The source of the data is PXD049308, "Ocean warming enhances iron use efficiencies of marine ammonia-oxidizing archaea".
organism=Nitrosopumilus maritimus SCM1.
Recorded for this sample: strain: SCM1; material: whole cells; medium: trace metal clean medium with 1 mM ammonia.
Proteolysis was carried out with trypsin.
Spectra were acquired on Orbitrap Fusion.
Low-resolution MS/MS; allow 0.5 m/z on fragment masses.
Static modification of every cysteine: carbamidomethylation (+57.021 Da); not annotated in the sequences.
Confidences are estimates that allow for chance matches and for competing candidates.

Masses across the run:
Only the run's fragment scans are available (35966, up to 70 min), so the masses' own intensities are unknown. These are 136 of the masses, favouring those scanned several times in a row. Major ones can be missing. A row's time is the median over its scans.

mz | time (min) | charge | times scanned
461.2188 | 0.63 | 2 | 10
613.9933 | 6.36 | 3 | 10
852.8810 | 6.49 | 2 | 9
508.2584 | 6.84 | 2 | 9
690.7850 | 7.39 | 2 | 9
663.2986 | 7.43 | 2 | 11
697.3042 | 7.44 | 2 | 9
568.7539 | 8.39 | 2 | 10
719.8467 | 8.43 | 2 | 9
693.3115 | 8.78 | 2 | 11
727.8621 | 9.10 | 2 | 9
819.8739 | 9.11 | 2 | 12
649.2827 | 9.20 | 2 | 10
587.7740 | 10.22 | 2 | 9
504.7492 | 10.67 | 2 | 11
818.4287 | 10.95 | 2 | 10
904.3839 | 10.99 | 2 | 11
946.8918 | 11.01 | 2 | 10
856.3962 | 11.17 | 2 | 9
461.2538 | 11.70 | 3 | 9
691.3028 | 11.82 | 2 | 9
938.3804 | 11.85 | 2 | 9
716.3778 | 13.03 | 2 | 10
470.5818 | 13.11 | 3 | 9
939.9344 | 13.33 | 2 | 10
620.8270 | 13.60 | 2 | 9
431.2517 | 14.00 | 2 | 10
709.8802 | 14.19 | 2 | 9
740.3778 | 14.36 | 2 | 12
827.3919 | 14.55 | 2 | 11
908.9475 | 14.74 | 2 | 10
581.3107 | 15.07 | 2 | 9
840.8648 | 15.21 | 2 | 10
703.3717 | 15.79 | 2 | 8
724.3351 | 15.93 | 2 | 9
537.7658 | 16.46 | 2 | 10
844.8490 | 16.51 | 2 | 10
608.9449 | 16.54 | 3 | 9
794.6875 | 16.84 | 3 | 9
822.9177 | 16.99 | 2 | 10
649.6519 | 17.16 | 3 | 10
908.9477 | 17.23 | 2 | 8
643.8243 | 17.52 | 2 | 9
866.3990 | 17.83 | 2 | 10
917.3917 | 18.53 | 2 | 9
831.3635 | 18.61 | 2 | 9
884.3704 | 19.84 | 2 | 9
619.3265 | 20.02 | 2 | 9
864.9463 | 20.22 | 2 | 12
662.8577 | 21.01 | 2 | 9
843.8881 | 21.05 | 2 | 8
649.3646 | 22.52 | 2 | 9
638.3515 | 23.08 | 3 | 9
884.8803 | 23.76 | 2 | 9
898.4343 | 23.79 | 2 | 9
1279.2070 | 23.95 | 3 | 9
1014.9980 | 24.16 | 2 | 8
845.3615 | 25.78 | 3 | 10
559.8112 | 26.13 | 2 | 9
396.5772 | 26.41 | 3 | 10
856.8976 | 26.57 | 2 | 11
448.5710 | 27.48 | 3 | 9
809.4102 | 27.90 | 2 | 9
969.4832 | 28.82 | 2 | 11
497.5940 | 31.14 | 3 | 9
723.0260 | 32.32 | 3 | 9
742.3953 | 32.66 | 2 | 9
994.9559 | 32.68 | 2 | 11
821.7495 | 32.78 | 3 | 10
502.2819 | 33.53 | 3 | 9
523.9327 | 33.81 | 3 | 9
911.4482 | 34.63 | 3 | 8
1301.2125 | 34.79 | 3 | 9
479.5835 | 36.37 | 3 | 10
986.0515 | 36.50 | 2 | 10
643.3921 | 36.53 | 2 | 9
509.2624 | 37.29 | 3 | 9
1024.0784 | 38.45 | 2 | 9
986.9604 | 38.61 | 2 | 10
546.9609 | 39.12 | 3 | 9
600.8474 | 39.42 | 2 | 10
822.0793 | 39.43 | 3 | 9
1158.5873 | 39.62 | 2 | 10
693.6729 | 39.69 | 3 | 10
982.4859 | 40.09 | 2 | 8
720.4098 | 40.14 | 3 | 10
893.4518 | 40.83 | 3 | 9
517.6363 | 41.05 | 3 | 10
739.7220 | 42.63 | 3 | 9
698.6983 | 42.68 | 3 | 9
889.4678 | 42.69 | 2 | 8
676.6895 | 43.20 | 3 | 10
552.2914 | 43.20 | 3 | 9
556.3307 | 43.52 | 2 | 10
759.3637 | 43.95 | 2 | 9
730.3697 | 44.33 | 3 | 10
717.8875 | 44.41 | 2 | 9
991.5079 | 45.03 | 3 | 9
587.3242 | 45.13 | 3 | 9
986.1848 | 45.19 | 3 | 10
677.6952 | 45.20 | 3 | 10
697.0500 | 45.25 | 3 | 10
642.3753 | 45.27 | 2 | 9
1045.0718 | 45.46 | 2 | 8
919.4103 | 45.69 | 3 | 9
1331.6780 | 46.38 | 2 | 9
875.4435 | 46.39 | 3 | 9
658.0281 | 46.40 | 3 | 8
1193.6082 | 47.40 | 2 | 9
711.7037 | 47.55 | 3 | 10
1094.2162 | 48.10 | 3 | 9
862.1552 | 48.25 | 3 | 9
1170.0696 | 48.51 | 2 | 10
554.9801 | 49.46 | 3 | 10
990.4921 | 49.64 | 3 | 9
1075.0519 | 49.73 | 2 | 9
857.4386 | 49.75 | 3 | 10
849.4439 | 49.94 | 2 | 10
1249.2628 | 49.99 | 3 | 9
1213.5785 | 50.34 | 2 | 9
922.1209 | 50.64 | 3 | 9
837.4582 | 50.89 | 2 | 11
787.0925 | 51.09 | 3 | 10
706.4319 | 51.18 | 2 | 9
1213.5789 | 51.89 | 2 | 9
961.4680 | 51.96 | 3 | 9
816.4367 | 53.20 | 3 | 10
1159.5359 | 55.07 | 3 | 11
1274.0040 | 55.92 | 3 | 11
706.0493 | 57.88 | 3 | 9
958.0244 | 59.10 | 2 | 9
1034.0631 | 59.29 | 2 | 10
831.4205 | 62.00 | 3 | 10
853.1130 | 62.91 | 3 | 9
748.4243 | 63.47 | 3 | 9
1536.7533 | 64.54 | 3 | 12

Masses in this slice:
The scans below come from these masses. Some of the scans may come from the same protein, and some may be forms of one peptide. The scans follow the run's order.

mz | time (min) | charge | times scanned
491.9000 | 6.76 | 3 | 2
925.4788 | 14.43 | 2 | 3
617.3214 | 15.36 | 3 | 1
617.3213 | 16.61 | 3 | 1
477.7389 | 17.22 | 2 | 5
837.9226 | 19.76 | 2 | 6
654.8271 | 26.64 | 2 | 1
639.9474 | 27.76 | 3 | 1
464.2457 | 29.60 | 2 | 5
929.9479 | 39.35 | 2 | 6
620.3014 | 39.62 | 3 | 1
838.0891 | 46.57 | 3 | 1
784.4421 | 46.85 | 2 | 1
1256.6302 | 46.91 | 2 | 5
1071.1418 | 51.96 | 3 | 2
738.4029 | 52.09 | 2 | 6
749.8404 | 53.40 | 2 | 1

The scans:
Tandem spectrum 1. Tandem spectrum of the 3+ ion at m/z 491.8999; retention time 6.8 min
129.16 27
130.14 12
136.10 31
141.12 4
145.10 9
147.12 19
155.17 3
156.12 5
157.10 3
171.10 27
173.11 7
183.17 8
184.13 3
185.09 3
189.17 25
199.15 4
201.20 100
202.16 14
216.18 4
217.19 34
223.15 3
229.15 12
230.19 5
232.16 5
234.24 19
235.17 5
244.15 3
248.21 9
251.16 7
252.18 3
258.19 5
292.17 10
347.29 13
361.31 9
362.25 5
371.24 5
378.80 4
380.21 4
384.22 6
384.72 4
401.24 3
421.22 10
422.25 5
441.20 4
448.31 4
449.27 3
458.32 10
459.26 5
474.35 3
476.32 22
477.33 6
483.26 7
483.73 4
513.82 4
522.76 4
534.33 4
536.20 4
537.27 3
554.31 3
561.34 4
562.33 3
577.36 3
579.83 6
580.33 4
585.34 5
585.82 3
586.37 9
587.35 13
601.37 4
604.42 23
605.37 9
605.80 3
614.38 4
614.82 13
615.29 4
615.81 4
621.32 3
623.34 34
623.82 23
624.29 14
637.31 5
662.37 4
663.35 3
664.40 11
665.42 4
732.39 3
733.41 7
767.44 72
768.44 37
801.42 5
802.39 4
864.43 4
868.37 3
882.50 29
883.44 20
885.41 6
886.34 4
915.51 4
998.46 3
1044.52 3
Best candidate: DLSNENHSTDLTK (confidence 0.99)
Assignments:
mz,ion
147.12,y1
248.21,y2
361.31,y3
476.32,y4
577.36,y5
801.42,y7
401.24,y7++
915.51,y8
1044.52,y9
579.83,y10++
623.34,y11++
229.15,b2
998.46,b9
129.16,y1-H2O
201.20,a2
458.32,y8++ or y4-H2O
664.40,y6 or b12++
477.33,y4 isotope

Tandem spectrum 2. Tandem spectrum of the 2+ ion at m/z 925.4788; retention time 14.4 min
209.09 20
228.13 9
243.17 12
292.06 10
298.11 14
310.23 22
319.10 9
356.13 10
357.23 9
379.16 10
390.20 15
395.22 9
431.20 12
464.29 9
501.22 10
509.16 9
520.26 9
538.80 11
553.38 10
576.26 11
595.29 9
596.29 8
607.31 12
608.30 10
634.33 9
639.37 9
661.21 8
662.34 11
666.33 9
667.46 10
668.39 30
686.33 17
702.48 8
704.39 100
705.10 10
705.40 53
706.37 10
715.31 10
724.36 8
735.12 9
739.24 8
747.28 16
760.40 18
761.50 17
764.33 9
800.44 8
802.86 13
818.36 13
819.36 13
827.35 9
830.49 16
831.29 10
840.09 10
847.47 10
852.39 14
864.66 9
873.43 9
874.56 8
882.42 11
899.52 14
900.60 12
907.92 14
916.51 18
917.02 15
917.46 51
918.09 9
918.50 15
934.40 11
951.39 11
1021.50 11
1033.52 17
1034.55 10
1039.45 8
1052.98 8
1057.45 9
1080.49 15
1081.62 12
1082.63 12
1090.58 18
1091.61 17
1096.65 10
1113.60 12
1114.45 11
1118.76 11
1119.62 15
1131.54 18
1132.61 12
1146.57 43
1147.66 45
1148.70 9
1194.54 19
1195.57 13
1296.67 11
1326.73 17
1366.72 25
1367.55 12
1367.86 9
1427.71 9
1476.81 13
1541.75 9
Best candidate: AHTLTHVSEGIPPAEYK (confidence 0.99)
Assignments:
mz,ion
607.31,y5
704.39,y6
1090.58,y10
595.29,y11++
1326.73,y12
1427.71,y13
209.09,b2
760.40,b7
847.47,b8
1033.52,b10
1146.57,b11
800.44,y7-NH3
395.22,a4
310.23,y2 or b3
916.51,parent-H2O++
917.46,parent-NH3++
1034.55,b10 isotope

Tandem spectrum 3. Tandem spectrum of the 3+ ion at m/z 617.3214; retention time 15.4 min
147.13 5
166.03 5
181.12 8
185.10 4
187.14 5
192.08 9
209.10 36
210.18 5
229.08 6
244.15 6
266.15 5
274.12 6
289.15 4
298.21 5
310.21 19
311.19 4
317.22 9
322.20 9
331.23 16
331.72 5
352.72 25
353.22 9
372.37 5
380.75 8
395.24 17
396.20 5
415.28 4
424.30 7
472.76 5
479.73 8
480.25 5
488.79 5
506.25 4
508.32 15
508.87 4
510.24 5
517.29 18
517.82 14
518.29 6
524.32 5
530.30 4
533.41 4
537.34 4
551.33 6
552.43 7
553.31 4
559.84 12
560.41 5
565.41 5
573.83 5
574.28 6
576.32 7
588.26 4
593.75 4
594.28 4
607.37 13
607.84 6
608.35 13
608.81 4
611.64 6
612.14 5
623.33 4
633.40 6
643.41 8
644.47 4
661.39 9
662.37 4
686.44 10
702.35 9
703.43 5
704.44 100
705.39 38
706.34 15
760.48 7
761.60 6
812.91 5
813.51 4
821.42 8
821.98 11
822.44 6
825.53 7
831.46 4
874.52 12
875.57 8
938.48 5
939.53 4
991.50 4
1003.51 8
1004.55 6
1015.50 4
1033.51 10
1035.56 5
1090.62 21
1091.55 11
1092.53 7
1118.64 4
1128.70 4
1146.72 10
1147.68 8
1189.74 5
The same neutral mass as scan 2, in a different charge state. Recurring here: scan 2's b2, b7, b10, b11, y5, y6 and y10.
Best candidate: AHTLTHVSEGIPPAEYK (confidence 0.99)
Assignments:
mz,ion
147.13,y1
510.24,y4
607.37,y5
704.44,y6
352.72,y6++
874.52,y8
1003.51,y9
1090.62,y10
1189.74,y11
821.42,y15++
209.10,b2
524.32,b5
661.39,b6
331.23,b6++
760.48,b7
424.30,b8++
488.79,b9++
1033.51,b10
517.29,b10++
1146.72,b11
573.83,b11++
686.44,y6-H2O
643.41,b6-H2O
479.73,b9-H2O++
1015.50,b10-H2O
181.12,a2
395.24,a4
310.21,y2 or b3
644.47,b6-H2O isotope
662.37,b6 isotope
705.39,y6 isotope
875.57,y8 isotope
1004.55,y9 isotope
1091.55,y10 isotope
1147.68,b11 isotope

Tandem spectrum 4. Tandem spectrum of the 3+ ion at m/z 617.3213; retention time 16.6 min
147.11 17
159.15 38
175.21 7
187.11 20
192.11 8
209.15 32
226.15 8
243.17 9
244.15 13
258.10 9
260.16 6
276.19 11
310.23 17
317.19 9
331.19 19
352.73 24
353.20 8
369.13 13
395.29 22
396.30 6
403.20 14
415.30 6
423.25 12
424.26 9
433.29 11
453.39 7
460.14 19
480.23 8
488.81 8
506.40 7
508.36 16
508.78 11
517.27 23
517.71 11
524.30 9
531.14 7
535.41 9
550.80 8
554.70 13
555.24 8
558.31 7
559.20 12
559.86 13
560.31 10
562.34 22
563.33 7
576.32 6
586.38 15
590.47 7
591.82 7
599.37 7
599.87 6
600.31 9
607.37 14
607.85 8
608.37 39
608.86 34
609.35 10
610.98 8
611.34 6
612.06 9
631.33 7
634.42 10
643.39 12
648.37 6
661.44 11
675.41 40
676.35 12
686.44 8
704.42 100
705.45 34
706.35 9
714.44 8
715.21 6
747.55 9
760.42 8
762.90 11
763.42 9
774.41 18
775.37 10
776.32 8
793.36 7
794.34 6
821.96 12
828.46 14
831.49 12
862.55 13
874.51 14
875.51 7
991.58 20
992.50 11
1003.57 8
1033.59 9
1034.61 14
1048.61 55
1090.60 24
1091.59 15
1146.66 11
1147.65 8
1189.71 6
The same precursor as scan 3. Recurring here: that scan's y1, y5, y6, y6++, y8, y9, y10 and y11.
Best candidate: AHTLTHVSEGIPPAEYK (confidence 0.98)
Assignments:
mz,ion
147.11,y1
607.37,y5
704.42,y6
352.73,y6++
874.51,y8
1003.57,y9
1090.60,y10
1189.71,y11
714.44,y13++
209.15,b2
423.25,b4
524.30,b5
661.44,b6
331.19,b6++
760.42,b7
488.81,b9++
1033.59,b10
517.27,b10++
1146.66,b11
686.44,y6-H2O
506.40,b5-H2O
643.39,b6-H2O
395.29,a4
310.23,y2 or b3
611.34,parent-H2O+++
705.45,y6 isotope
875.51,y8 isotope
1091.59,y10 isotope
1147.65,b11 isotope

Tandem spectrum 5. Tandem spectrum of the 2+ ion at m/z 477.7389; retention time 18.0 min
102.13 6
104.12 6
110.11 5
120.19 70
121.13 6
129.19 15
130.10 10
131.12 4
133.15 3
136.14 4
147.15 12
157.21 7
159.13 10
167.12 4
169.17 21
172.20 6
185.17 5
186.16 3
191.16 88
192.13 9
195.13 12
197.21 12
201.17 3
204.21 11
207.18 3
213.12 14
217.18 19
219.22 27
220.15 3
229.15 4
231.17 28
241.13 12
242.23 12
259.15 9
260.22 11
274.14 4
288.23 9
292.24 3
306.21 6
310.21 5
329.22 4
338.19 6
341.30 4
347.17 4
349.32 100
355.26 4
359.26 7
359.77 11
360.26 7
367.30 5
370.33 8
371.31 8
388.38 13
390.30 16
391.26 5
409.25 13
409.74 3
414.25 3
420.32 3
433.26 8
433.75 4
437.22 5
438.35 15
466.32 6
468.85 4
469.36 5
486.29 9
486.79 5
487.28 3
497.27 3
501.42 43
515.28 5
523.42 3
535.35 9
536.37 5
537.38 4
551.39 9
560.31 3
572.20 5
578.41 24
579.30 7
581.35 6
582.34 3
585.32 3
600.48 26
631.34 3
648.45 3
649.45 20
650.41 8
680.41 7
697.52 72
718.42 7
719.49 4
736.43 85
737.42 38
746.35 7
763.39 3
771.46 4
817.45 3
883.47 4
Best candidate: AFSATSWGK (confidence 0.99)
Assignments:
mz,ion
147.15,y1
204.21,y2
390.30,y3
578.41,y5
649.45,y6
736.43,y7
883.47,y8
219.22,b2
306.21,b3
129.19,y1-H2O
718.42,y7-H2O
201.17,b2-H2O
288.23,b3-H2O
359.26,b4-H2O
191.16,a2
349.32,a4
120.19,immonium F
159.13,immonium W
391.26,y3 isotope
579.30,y5 isotope
650.41,y6 isotope
737.42,y7 isotope

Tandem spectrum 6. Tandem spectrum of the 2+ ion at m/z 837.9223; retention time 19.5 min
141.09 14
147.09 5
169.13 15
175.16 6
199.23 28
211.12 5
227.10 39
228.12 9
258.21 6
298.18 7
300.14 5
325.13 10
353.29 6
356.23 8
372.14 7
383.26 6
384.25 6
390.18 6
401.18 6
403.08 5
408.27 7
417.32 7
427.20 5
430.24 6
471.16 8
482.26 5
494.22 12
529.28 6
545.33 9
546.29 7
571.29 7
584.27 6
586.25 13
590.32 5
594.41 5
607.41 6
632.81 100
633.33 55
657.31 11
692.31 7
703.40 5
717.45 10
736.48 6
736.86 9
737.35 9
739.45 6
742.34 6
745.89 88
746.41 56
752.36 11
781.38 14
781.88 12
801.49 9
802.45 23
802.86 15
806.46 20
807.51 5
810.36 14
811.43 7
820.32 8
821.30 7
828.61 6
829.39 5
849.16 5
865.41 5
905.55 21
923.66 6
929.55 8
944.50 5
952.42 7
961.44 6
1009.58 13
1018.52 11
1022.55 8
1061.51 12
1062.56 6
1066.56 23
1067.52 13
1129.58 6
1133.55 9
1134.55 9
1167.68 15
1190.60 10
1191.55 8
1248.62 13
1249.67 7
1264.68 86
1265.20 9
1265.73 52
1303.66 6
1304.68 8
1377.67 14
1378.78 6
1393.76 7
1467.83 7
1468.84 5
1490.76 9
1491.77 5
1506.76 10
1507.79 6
Best candidate: IAPEPTGGSEELGVYR (confidence 0.99)
Assignments:
mz,ion
175.16,y1
494.22,y4
607.41,y5
736.48,y6
865.41,y7
952.42,y8
1009.58,y9
1066.56,y10
1167.68,y11
1264.68,y12
632.81,y12++
1393.76,y13
1490.76,y14
745.89,y14++
781.38,y15++
810.36,b9
590.32,y5-NH3
383.26,a4
811.43,b9 isotope
1067.52,y10 isotope
1491.77,y14 isotope

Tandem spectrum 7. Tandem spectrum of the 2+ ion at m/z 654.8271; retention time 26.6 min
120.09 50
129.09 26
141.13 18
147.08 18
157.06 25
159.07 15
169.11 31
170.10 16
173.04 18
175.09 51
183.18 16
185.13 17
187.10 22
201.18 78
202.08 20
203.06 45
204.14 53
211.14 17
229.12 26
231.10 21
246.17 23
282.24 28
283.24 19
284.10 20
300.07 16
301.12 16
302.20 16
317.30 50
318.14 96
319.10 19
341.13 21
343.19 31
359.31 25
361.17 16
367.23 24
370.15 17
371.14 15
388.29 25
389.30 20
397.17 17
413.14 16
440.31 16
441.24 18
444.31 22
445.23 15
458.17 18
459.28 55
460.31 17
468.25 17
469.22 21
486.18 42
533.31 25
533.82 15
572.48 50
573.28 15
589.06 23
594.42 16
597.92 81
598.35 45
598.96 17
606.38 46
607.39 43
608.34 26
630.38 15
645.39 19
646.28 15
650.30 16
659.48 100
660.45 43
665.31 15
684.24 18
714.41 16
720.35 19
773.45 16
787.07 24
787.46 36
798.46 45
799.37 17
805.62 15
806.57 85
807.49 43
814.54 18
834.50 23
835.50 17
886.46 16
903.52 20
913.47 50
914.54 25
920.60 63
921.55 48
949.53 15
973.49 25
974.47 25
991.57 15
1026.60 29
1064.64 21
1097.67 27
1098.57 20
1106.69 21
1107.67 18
Best candidate: SDDANFSIAAIGK (confidence 0.99)
Assignments:
mz,ion
147.08,y1
204.14,y2
317.30,y3
388.29,y4
459.28,y5
572.48,y6
659.48,y7
806.57,y8
920.60,y9
991.57,y10
1106.69,y11
203.06,b2
318.14,b3
650.30,b6
185.13,b2-H2O
300.07,b3-H2O
486.18,b5-NH3
720.35,b7-NH3
175.09,a2
361.17,a4
903.52,y9-NH3 or b9-H2O
120.09,immonium F
460.31,y5 isotope
660.45,y7 isotope
807.49,y8 isotope
1107.67,y11 isotope

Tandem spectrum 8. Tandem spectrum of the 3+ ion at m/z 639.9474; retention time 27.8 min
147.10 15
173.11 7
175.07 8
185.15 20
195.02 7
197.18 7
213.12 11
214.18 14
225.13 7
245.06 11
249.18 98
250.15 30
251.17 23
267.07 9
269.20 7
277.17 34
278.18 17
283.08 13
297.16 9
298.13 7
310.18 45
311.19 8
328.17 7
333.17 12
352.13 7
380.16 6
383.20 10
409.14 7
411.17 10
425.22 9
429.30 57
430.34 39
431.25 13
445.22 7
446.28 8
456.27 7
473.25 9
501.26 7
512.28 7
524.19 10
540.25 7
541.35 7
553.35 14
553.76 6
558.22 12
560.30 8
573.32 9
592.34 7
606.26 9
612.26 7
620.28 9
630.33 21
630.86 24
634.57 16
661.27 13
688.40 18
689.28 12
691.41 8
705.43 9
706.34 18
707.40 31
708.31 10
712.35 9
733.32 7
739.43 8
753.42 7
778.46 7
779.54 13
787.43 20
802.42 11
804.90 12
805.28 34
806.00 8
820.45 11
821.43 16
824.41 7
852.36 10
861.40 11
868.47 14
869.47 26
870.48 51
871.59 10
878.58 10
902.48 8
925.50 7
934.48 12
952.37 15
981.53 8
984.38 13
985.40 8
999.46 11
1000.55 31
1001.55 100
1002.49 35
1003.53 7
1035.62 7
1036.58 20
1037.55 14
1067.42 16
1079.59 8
Best candidate: HGDYFSYNLCHVDYK (confidence 0.99)
Assignments:
mz,ion
147.10,y1
425.22,y3
213.12,y3++
524.19,y4
661.27,y5
821.43,y6
934.48,y7
606.26,y9++
195.02,b2
473.25,b4
620.28,b5
707.40,b6
870.48,b7
984.38,b8
852.36,b7-H2O
540.25,b9-H2O++
445.22,a4
592.34,a5
310.18,y2 or b3
804.90,b13++ or y12++
708.31,b6 isotope
871.59,b7 isotope
985.40,b8 isotope

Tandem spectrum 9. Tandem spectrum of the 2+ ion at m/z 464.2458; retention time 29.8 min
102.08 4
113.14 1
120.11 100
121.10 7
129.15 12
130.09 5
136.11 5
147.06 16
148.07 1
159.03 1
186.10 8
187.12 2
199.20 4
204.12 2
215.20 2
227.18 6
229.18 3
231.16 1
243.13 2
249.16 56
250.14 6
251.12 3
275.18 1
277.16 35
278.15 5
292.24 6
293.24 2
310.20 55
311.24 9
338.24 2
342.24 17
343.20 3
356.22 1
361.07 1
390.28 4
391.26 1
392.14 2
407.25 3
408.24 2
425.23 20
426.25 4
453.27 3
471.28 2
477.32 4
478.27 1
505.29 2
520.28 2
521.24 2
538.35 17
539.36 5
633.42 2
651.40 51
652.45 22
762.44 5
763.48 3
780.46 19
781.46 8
Best candidate: FELLDYK (confidence 0.99)
Assignments:
mz,ion
147.06,y1
310.20,y2
425.23,y3
538.35,y4
651.40,y5
780.46,y6
277.16,b2
390.28,b3
781.46,b6
129.15,y1-H2O
292.24,y2-H2O
407.25,y3-H2O
762.44,y6-H2O
249.16,a2
136.11,immonium Y
391.26,b3 isotope
426.25,y3 isotope
539.36,y4 isotope
652.45,y5 isotope

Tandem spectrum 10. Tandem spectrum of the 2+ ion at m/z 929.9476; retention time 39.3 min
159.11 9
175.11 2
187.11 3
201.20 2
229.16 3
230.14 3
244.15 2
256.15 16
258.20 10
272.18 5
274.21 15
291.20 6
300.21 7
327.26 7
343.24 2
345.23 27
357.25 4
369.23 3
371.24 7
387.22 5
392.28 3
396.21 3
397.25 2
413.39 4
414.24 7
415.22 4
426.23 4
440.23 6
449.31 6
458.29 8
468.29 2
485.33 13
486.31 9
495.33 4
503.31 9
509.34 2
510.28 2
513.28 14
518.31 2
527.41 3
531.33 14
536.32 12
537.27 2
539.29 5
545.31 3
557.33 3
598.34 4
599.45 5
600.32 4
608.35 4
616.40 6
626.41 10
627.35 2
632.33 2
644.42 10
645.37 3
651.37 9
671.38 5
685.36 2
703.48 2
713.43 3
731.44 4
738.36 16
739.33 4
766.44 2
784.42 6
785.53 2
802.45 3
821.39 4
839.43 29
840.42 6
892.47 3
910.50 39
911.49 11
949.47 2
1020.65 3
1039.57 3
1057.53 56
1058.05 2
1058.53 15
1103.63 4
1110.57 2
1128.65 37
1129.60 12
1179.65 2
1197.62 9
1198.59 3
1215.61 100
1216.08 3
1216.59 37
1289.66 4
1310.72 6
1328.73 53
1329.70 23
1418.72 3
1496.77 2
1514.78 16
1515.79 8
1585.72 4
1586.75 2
Best candidate: SSVAWLSAFATSDSGTSGK (confidence 0.99)
Assignments:
mz,ion
291.20,y3
392.28,y4
449.31,y5
536.32,y6
651.37,y7
738.36,y8
839.43,y9
910.50,y10
1057.53,y11
1128.65,y12
1215.61,y13
608.35,y13++
1328.73,y14
1514.78,y15
1585.72,y16
175.11,b2
274.21,b3
345.23,b4
531.33,b5
644.42,b6
731.44,b7
802.45,b8
949.47,b9
1020.65,b10
187.11,y2-NH3
518.31,y6-H2O
821.39,y9-H2O
892.47,y10-H2O
1039.57,y11-H2O
1110.57,y12-H2O
1197.62,y13-H2O
1310.72,y14-H2O
1496.77,y15-H2O
256.15,b3-H2O
327.26,b4-H2O
513.28,b5-H2O
626.41,b6-H2O
713.43,b7-H2O
784.42,b8-H2O
1103.63,b11-H2O
503.31,a5
616.40,a6
703.48,a7
159.11,immonium W
537.27,y6 isotope
645.37,b6 isotope
739.33,y8 isotope
785.53,b8-H2O isotope
840.42,y9 isotope
911.49,y10 isotope
1129.60,y12 isotope
1329.70,y14 isotope
1515.79,y15 isotope
1586.75,y16 isotope

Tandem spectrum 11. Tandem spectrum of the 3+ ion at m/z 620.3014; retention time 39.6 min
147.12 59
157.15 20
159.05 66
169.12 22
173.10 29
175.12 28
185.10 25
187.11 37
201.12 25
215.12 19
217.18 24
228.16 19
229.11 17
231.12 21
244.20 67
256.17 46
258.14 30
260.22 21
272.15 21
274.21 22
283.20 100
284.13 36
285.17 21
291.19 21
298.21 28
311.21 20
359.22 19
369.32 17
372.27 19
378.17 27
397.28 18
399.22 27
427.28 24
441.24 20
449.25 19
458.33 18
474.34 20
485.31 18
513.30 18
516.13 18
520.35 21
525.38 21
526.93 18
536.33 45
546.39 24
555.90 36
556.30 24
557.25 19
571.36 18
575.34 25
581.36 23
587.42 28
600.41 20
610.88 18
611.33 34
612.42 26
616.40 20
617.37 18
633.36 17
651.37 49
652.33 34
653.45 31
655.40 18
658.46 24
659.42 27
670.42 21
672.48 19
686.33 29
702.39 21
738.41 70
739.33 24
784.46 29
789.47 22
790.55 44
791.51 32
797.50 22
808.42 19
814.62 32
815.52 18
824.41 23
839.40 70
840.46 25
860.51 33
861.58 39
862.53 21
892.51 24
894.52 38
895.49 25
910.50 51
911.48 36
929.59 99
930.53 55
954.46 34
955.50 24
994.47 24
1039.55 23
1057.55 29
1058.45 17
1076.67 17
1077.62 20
Same neutral mass as scan 10, at another charge and at about the same time. Shared peaks include that scan's y3, y5, y6, y7, y8, y9, y10 and y11.
Best candidate: SSVAWLSAFATSDSGTSGK (confidence 0.99)
Assignments:
mz,ion
291.19,y3
449.25,y5
536.33,y6
651.37,y7
738.41,y8
839.40,y9
910.50,y10
1057.55,y11
175.12,b2
274.21,b3
633.36,y7-H2O
157.15,b2-H2O
256.17,b3-H2O
513.30,b5-H2O
616.40,a6
147.12,y1 or a2
784.46,b8-H2O or y16-H2O++
159.05,immonium W
739.33,y8 isotope
840.46,y9 isotope
911.48,y10 isotope
1058.45,y11 isotope

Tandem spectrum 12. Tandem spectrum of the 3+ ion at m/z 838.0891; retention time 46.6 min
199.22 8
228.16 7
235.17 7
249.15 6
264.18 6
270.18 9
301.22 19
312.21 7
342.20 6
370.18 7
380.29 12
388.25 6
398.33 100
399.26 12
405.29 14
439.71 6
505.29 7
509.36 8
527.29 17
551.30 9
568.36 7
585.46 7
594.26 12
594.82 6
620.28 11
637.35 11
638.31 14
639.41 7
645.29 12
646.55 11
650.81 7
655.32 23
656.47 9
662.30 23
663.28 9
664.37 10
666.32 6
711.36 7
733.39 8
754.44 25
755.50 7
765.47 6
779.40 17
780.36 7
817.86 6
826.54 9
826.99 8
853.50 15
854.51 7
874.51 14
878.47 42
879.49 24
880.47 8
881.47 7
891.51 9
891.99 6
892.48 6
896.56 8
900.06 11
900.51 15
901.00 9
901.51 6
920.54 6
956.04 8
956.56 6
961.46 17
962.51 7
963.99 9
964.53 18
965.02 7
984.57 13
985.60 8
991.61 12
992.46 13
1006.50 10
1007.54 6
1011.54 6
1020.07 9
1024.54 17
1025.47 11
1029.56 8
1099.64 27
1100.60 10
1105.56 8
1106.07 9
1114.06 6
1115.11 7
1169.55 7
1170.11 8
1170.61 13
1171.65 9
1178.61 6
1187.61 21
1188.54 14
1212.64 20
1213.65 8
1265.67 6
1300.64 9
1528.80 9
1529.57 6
Best candidate: QYLYSPSGQYILDMVVQEPPGK (confidence 0.99)
Assignments:
mz,ion
301.22,y3
398.33,y4
527.29,y5
754.44,y7
853.50,y8
984.57,y9
1099.64,y10
1212.64,y11
405.29,b3
568.36,b4
896.56,b8
1024.54,b9
1187.61,b10
1300.64,b11
650.81,b11++
1528.80,b13
380.29,y4-H2O
509.36,y5-H2O
963.99,y18-H2O++
388.25,b3-NH3
551.30,b4-NH3
878.47,b8-H2O
1006.50,b9-H2O
1169.55,b10-H2O
1170.61,b10-NH3
637.35,b5-H2O or y6-H2O
638.31,b5-NH3 or y6-NH3
655.32,b5 or y6
399.26,y4 isotope
755.50,y7 isotope
854.51,y8 isotope
879.49,b8-H2O isotope
985.60,y9 isotope
1025.47,b9 isotope
1100.60,y10 isotope
1171.65,b10-NH3 isotope
1188.54,b10 isotope
1213.65,y11 isotope

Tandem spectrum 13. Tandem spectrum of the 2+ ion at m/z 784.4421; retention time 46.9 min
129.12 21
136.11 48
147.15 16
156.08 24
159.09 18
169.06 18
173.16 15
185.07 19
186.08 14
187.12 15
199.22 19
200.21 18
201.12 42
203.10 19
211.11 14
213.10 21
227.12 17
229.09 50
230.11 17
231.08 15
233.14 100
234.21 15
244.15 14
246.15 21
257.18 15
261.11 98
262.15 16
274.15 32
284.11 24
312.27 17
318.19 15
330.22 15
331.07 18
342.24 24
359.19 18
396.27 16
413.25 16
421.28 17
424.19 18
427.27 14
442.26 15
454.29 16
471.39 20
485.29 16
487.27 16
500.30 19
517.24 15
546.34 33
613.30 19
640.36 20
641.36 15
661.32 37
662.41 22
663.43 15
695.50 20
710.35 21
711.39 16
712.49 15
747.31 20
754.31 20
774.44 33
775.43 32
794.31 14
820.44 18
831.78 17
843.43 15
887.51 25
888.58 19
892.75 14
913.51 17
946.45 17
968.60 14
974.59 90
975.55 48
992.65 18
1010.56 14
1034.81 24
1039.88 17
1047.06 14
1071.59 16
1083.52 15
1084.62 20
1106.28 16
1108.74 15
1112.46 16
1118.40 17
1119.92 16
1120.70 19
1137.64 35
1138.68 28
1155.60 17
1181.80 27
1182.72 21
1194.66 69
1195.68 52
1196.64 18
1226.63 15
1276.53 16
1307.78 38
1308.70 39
Best candidate: IFLGYSLIDGLQTK (confidence 0.99)
Assignments:
mz,ion
147.15,y1
546.34,y5
661.32,y6
774.44,y7
887.51,y8
974.59,y9
1137.64,y10
1194.66,y11
1307.78,y12
261.11,b2
129.12,y1-H2O
359.19,y3-NH3
413.25,b4-H2O
233.14,a2
136.11,immonium Y
975.55,y9 isotope
1138.68,y10 isotope
1195.68,y11 isotope

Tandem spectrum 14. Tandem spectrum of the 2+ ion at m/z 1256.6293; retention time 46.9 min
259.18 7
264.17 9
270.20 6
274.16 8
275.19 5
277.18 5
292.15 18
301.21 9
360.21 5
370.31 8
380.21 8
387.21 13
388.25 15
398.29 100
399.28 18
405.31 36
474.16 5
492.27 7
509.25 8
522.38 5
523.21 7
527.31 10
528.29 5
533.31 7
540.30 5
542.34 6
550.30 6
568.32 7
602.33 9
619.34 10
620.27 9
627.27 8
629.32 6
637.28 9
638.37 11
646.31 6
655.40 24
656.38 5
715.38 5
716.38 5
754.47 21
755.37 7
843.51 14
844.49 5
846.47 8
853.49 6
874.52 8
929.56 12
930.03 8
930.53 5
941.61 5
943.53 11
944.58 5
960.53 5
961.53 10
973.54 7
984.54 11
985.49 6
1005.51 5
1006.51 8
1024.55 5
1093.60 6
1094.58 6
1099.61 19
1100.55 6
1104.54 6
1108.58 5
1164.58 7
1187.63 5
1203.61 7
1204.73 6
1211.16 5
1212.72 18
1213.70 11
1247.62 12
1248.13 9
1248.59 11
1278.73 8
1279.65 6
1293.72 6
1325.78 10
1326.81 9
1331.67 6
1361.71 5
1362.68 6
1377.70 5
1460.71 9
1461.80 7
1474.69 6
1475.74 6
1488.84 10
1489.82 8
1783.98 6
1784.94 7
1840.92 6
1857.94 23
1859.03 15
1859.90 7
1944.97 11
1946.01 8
The same neutral mass as scan 12, in a different charge state and at about the same time. The peaks in common include scan 12's y3, y4, y5, y7, y8, y9, y10 and y11.
Best candidate: QYLYSPSGQYILDMVVQEPPGK (confidence 0.98)
Assignments:
mz,ion
301.21,y3
398.29,y4
527.31,y5
754.47,y7
853.49,y8
984.54,y9
1099.61,y10
1212.72,y11
1325.78,y12
1488.84,y13
929.56,y17++
1944.97,y18
292.15,b2
405.31,b3
568.32,b4
1024.55,b9
1187.63,b10
380.21,y4-H2O
509.25,y5-H2O
274.16,b2-H2O
387.21,b3-H2O
388.25,b3-NH3
550.30,b4-H2O
1006.51,b9-H2O
264.17,a2
540.30,a4
627.27,a5
637.28,b5-H2O or y6-H2O
638.37,b5-NH3 or y6-NH3
655.40,y6 or b5
1857.94,y17 or b16
1247.62,parent-H2O++
399.28,y4 isotope
755.37,y7 isotope
985.49,y9 isotope
1100.55,y10 isotope
1213.70,y11 isotope
1326.81,y12 isotope
1489.82,y13 isotope
1946.01,y18 isotope

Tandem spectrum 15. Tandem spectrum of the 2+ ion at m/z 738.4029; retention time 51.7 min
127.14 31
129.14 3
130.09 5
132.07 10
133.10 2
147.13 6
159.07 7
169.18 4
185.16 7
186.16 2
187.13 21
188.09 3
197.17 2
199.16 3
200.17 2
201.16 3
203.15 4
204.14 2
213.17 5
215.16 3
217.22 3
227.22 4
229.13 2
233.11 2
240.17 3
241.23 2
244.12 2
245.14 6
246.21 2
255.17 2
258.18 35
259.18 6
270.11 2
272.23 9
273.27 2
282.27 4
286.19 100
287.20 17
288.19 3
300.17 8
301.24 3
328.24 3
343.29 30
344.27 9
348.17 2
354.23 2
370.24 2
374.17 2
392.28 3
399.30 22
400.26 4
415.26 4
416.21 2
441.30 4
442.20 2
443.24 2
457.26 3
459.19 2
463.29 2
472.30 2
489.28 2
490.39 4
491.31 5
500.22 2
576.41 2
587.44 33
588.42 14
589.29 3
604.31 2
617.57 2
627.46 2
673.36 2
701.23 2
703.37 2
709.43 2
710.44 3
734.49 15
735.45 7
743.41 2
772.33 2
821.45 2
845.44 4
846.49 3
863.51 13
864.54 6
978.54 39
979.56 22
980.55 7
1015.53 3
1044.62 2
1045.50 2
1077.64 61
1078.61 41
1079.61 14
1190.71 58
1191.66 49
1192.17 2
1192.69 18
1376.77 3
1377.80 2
Best candidate: VWIVDEFPFPVK (confidence 0.99)
Assignments:
mz,ion
147.13,y1
246.21,y2
343.29,y3
490.39,y4
587.44,y5
734.49,y6
863.51,y7
978.54,y8
1077.64,y9
1190.71,y10
1376.77,y11
286.19,b2
399.30,b3
129.14,y1-H2O
130.09,y1-NH3
229.13,y2-NH3
845.44,y7-H2O
258.18,a2
159.07,immonium W
400.26,b3 isotope
588.42,y5 isotope
735.45,y6 isotope
864.54,y7 isotope
979.56,y8 isotope
1078.61,y9 isotope
1191.66,y10 isotope
1377.80,y11 isotope

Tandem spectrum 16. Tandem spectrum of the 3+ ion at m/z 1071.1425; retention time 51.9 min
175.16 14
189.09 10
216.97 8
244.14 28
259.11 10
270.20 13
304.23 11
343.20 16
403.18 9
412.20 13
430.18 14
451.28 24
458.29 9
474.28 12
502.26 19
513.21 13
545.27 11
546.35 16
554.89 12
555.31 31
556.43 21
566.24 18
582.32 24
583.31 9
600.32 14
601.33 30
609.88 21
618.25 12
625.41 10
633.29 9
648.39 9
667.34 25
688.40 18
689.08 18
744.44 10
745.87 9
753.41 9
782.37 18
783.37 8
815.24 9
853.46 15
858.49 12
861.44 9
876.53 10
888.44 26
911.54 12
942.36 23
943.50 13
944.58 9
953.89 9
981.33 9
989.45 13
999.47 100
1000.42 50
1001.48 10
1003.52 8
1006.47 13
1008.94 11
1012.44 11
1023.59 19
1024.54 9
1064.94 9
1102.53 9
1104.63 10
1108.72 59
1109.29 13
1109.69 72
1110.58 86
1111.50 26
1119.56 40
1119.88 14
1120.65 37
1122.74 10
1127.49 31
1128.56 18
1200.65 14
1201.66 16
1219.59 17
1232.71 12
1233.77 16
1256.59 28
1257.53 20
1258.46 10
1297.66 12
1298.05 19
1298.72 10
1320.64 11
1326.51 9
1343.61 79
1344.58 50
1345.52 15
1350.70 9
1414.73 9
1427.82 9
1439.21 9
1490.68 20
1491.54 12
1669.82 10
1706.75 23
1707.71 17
Best candidate: ENVSTSPFSGIVSTVDTFSEQGCDTDFER (confidence 0.99)
Assignments:
mz,ion
175.16,y1
304.23,y2
451.28,y3
566.24,y4
667.34,y5
782.37,y6
942.36,y7
999.47,y8
1127.49,y9
1256.59,y10
1343.61,y11
1490.68,y12
745.87,y12++
1706.75,y14
953.89,y16++
1297.66,y23++
244.14,b2
343.20,b3
430.18,b4
618.25,b6
1006.47,b10
1119.56,b11
753.41,b15++
861.44,b17++
1326.51,y11-NH3
412.20,b4-H2O
600.32,b6-H2O
601.33,b6-NH3
989.45,b10-NH3
1102.53,b11-NH3
1200.65,b12-H2O
1201.66,b12-NH3
744.44,b15-H2O++
783.37,y6 isotope
943.50,y7 isotope
1000.42,y8 isotope
1128.56,y9 isotope
1257.53,y10 isotope
1344.58,y11 isotope
1491.54,y12 isotope
1707.71,y14 isotope

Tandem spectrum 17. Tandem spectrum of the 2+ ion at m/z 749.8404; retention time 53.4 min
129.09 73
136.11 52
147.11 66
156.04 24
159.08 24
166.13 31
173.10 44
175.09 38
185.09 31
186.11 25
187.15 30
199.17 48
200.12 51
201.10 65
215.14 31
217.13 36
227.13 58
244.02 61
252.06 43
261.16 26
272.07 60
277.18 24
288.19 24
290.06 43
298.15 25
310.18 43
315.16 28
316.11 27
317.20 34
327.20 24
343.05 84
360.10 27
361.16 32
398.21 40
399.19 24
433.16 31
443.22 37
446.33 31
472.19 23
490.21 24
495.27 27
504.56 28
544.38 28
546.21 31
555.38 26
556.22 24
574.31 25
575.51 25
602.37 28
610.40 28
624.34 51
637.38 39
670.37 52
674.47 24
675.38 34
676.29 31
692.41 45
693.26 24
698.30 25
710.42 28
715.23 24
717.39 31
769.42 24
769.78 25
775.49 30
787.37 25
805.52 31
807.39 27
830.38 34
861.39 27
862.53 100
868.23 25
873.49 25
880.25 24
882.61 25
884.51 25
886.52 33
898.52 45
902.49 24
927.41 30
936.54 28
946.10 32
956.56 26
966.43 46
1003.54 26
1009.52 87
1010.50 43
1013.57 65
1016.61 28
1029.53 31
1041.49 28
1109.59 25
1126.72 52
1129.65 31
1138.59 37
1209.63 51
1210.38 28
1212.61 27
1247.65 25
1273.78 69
Best candidate: ECAEFGLDMWIK (confidence 0.98)
Assignments:
mz,ion
147.11,y1
446.33,y3
692.41,y5
805.52,y6
862.53,y7
1009.52,y8
1138.59,y9
1209.63,y10
290.06,b2
361.16,b3
490.21,b4
637.38,b5
807.39,b7
129.09,y1-H2O
272.07,b2-H2O
472.19,b4-H2O
159.08,immonium W
693.26,y5 isotope
1010.50,y8 isotope

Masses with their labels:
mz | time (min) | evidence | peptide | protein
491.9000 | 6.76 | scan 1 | DLSNENHSTDLTK | Aminoglycoside N3'-acetyltransferase (A9A1S3)
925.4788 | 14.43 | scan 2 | AHTLTHVSEGIPPAEYK | Peptidase (A9A177)
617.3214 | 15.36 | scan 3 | AHTLTHVSEGIPPAEYK | Peptidase (A9A177)
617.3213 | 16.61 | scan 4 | AHTLTHVSEGIPPAEYK | Peptidase (A9A177)
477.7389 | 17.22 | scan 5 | AFSATSWGK | Peptidase (A9A177)
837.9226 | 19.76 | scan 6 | IAPEPTGGSEELGVYR | Peptidase (A9A177)
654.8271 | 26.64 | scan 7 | SDDANFSIAAIGK | Aminoglycoside N3'-acetyltransferase (A9A1S3)
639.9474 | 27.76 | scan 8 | HGDYFSYNLCHVDYK | Peptidase (A9A177)
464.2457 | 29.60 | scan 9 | FELLDYK | Peptidase (A9A177)
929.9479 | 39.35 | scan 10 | SSVAWLSAFATSDSGTSGK | Peptidase (A9A177)
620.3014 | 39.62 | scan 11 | SSVAWLSAFATSDSGTSGK | Peptidase (A9A177)
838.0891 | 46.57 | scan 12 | QYLYSPSGQYILDMVVQEPPGK | Peptidase (A9A177)
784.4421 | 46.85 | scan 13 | IFLGYSLIDGLQTK | Aminoglycoside N3'-acetyltransferase (A9A1S3)
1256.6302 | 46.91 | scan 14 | QYLYSPSGQYILDMVVQEPPGK | Peptidase (A9A177)
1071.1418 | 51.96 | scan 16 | ENVSTSPFSGIVSTVDTFSEQGCDTDFER | Peptidase (A9A177)
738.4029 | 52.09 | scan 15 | VWIVDEFPFPVK | Peptidase (A9A177)
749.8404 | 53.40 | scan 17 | ECAEFGLDMWIK | Peptidase (A9A177)

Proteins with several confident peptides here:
- Scans 1, 7 and 13: 3 peptides of Aminoglycoside N3'-acetyltransferase (Nmar_0144, A9A1S3). These scans cover residues 107-119, 178-191 and 200-212 of its 261 residues.
- Scans 2, 3, 4, 5, 6, 8, 9, 10, 11, 12, 14, 15, 16 and 17: 10 peptides of Peptidase (Nmar_0467, A9A177). These scans cover residues 28-54, 87-102, 107-125, 129-137, 177-241 and 314-335 of its 473 residues.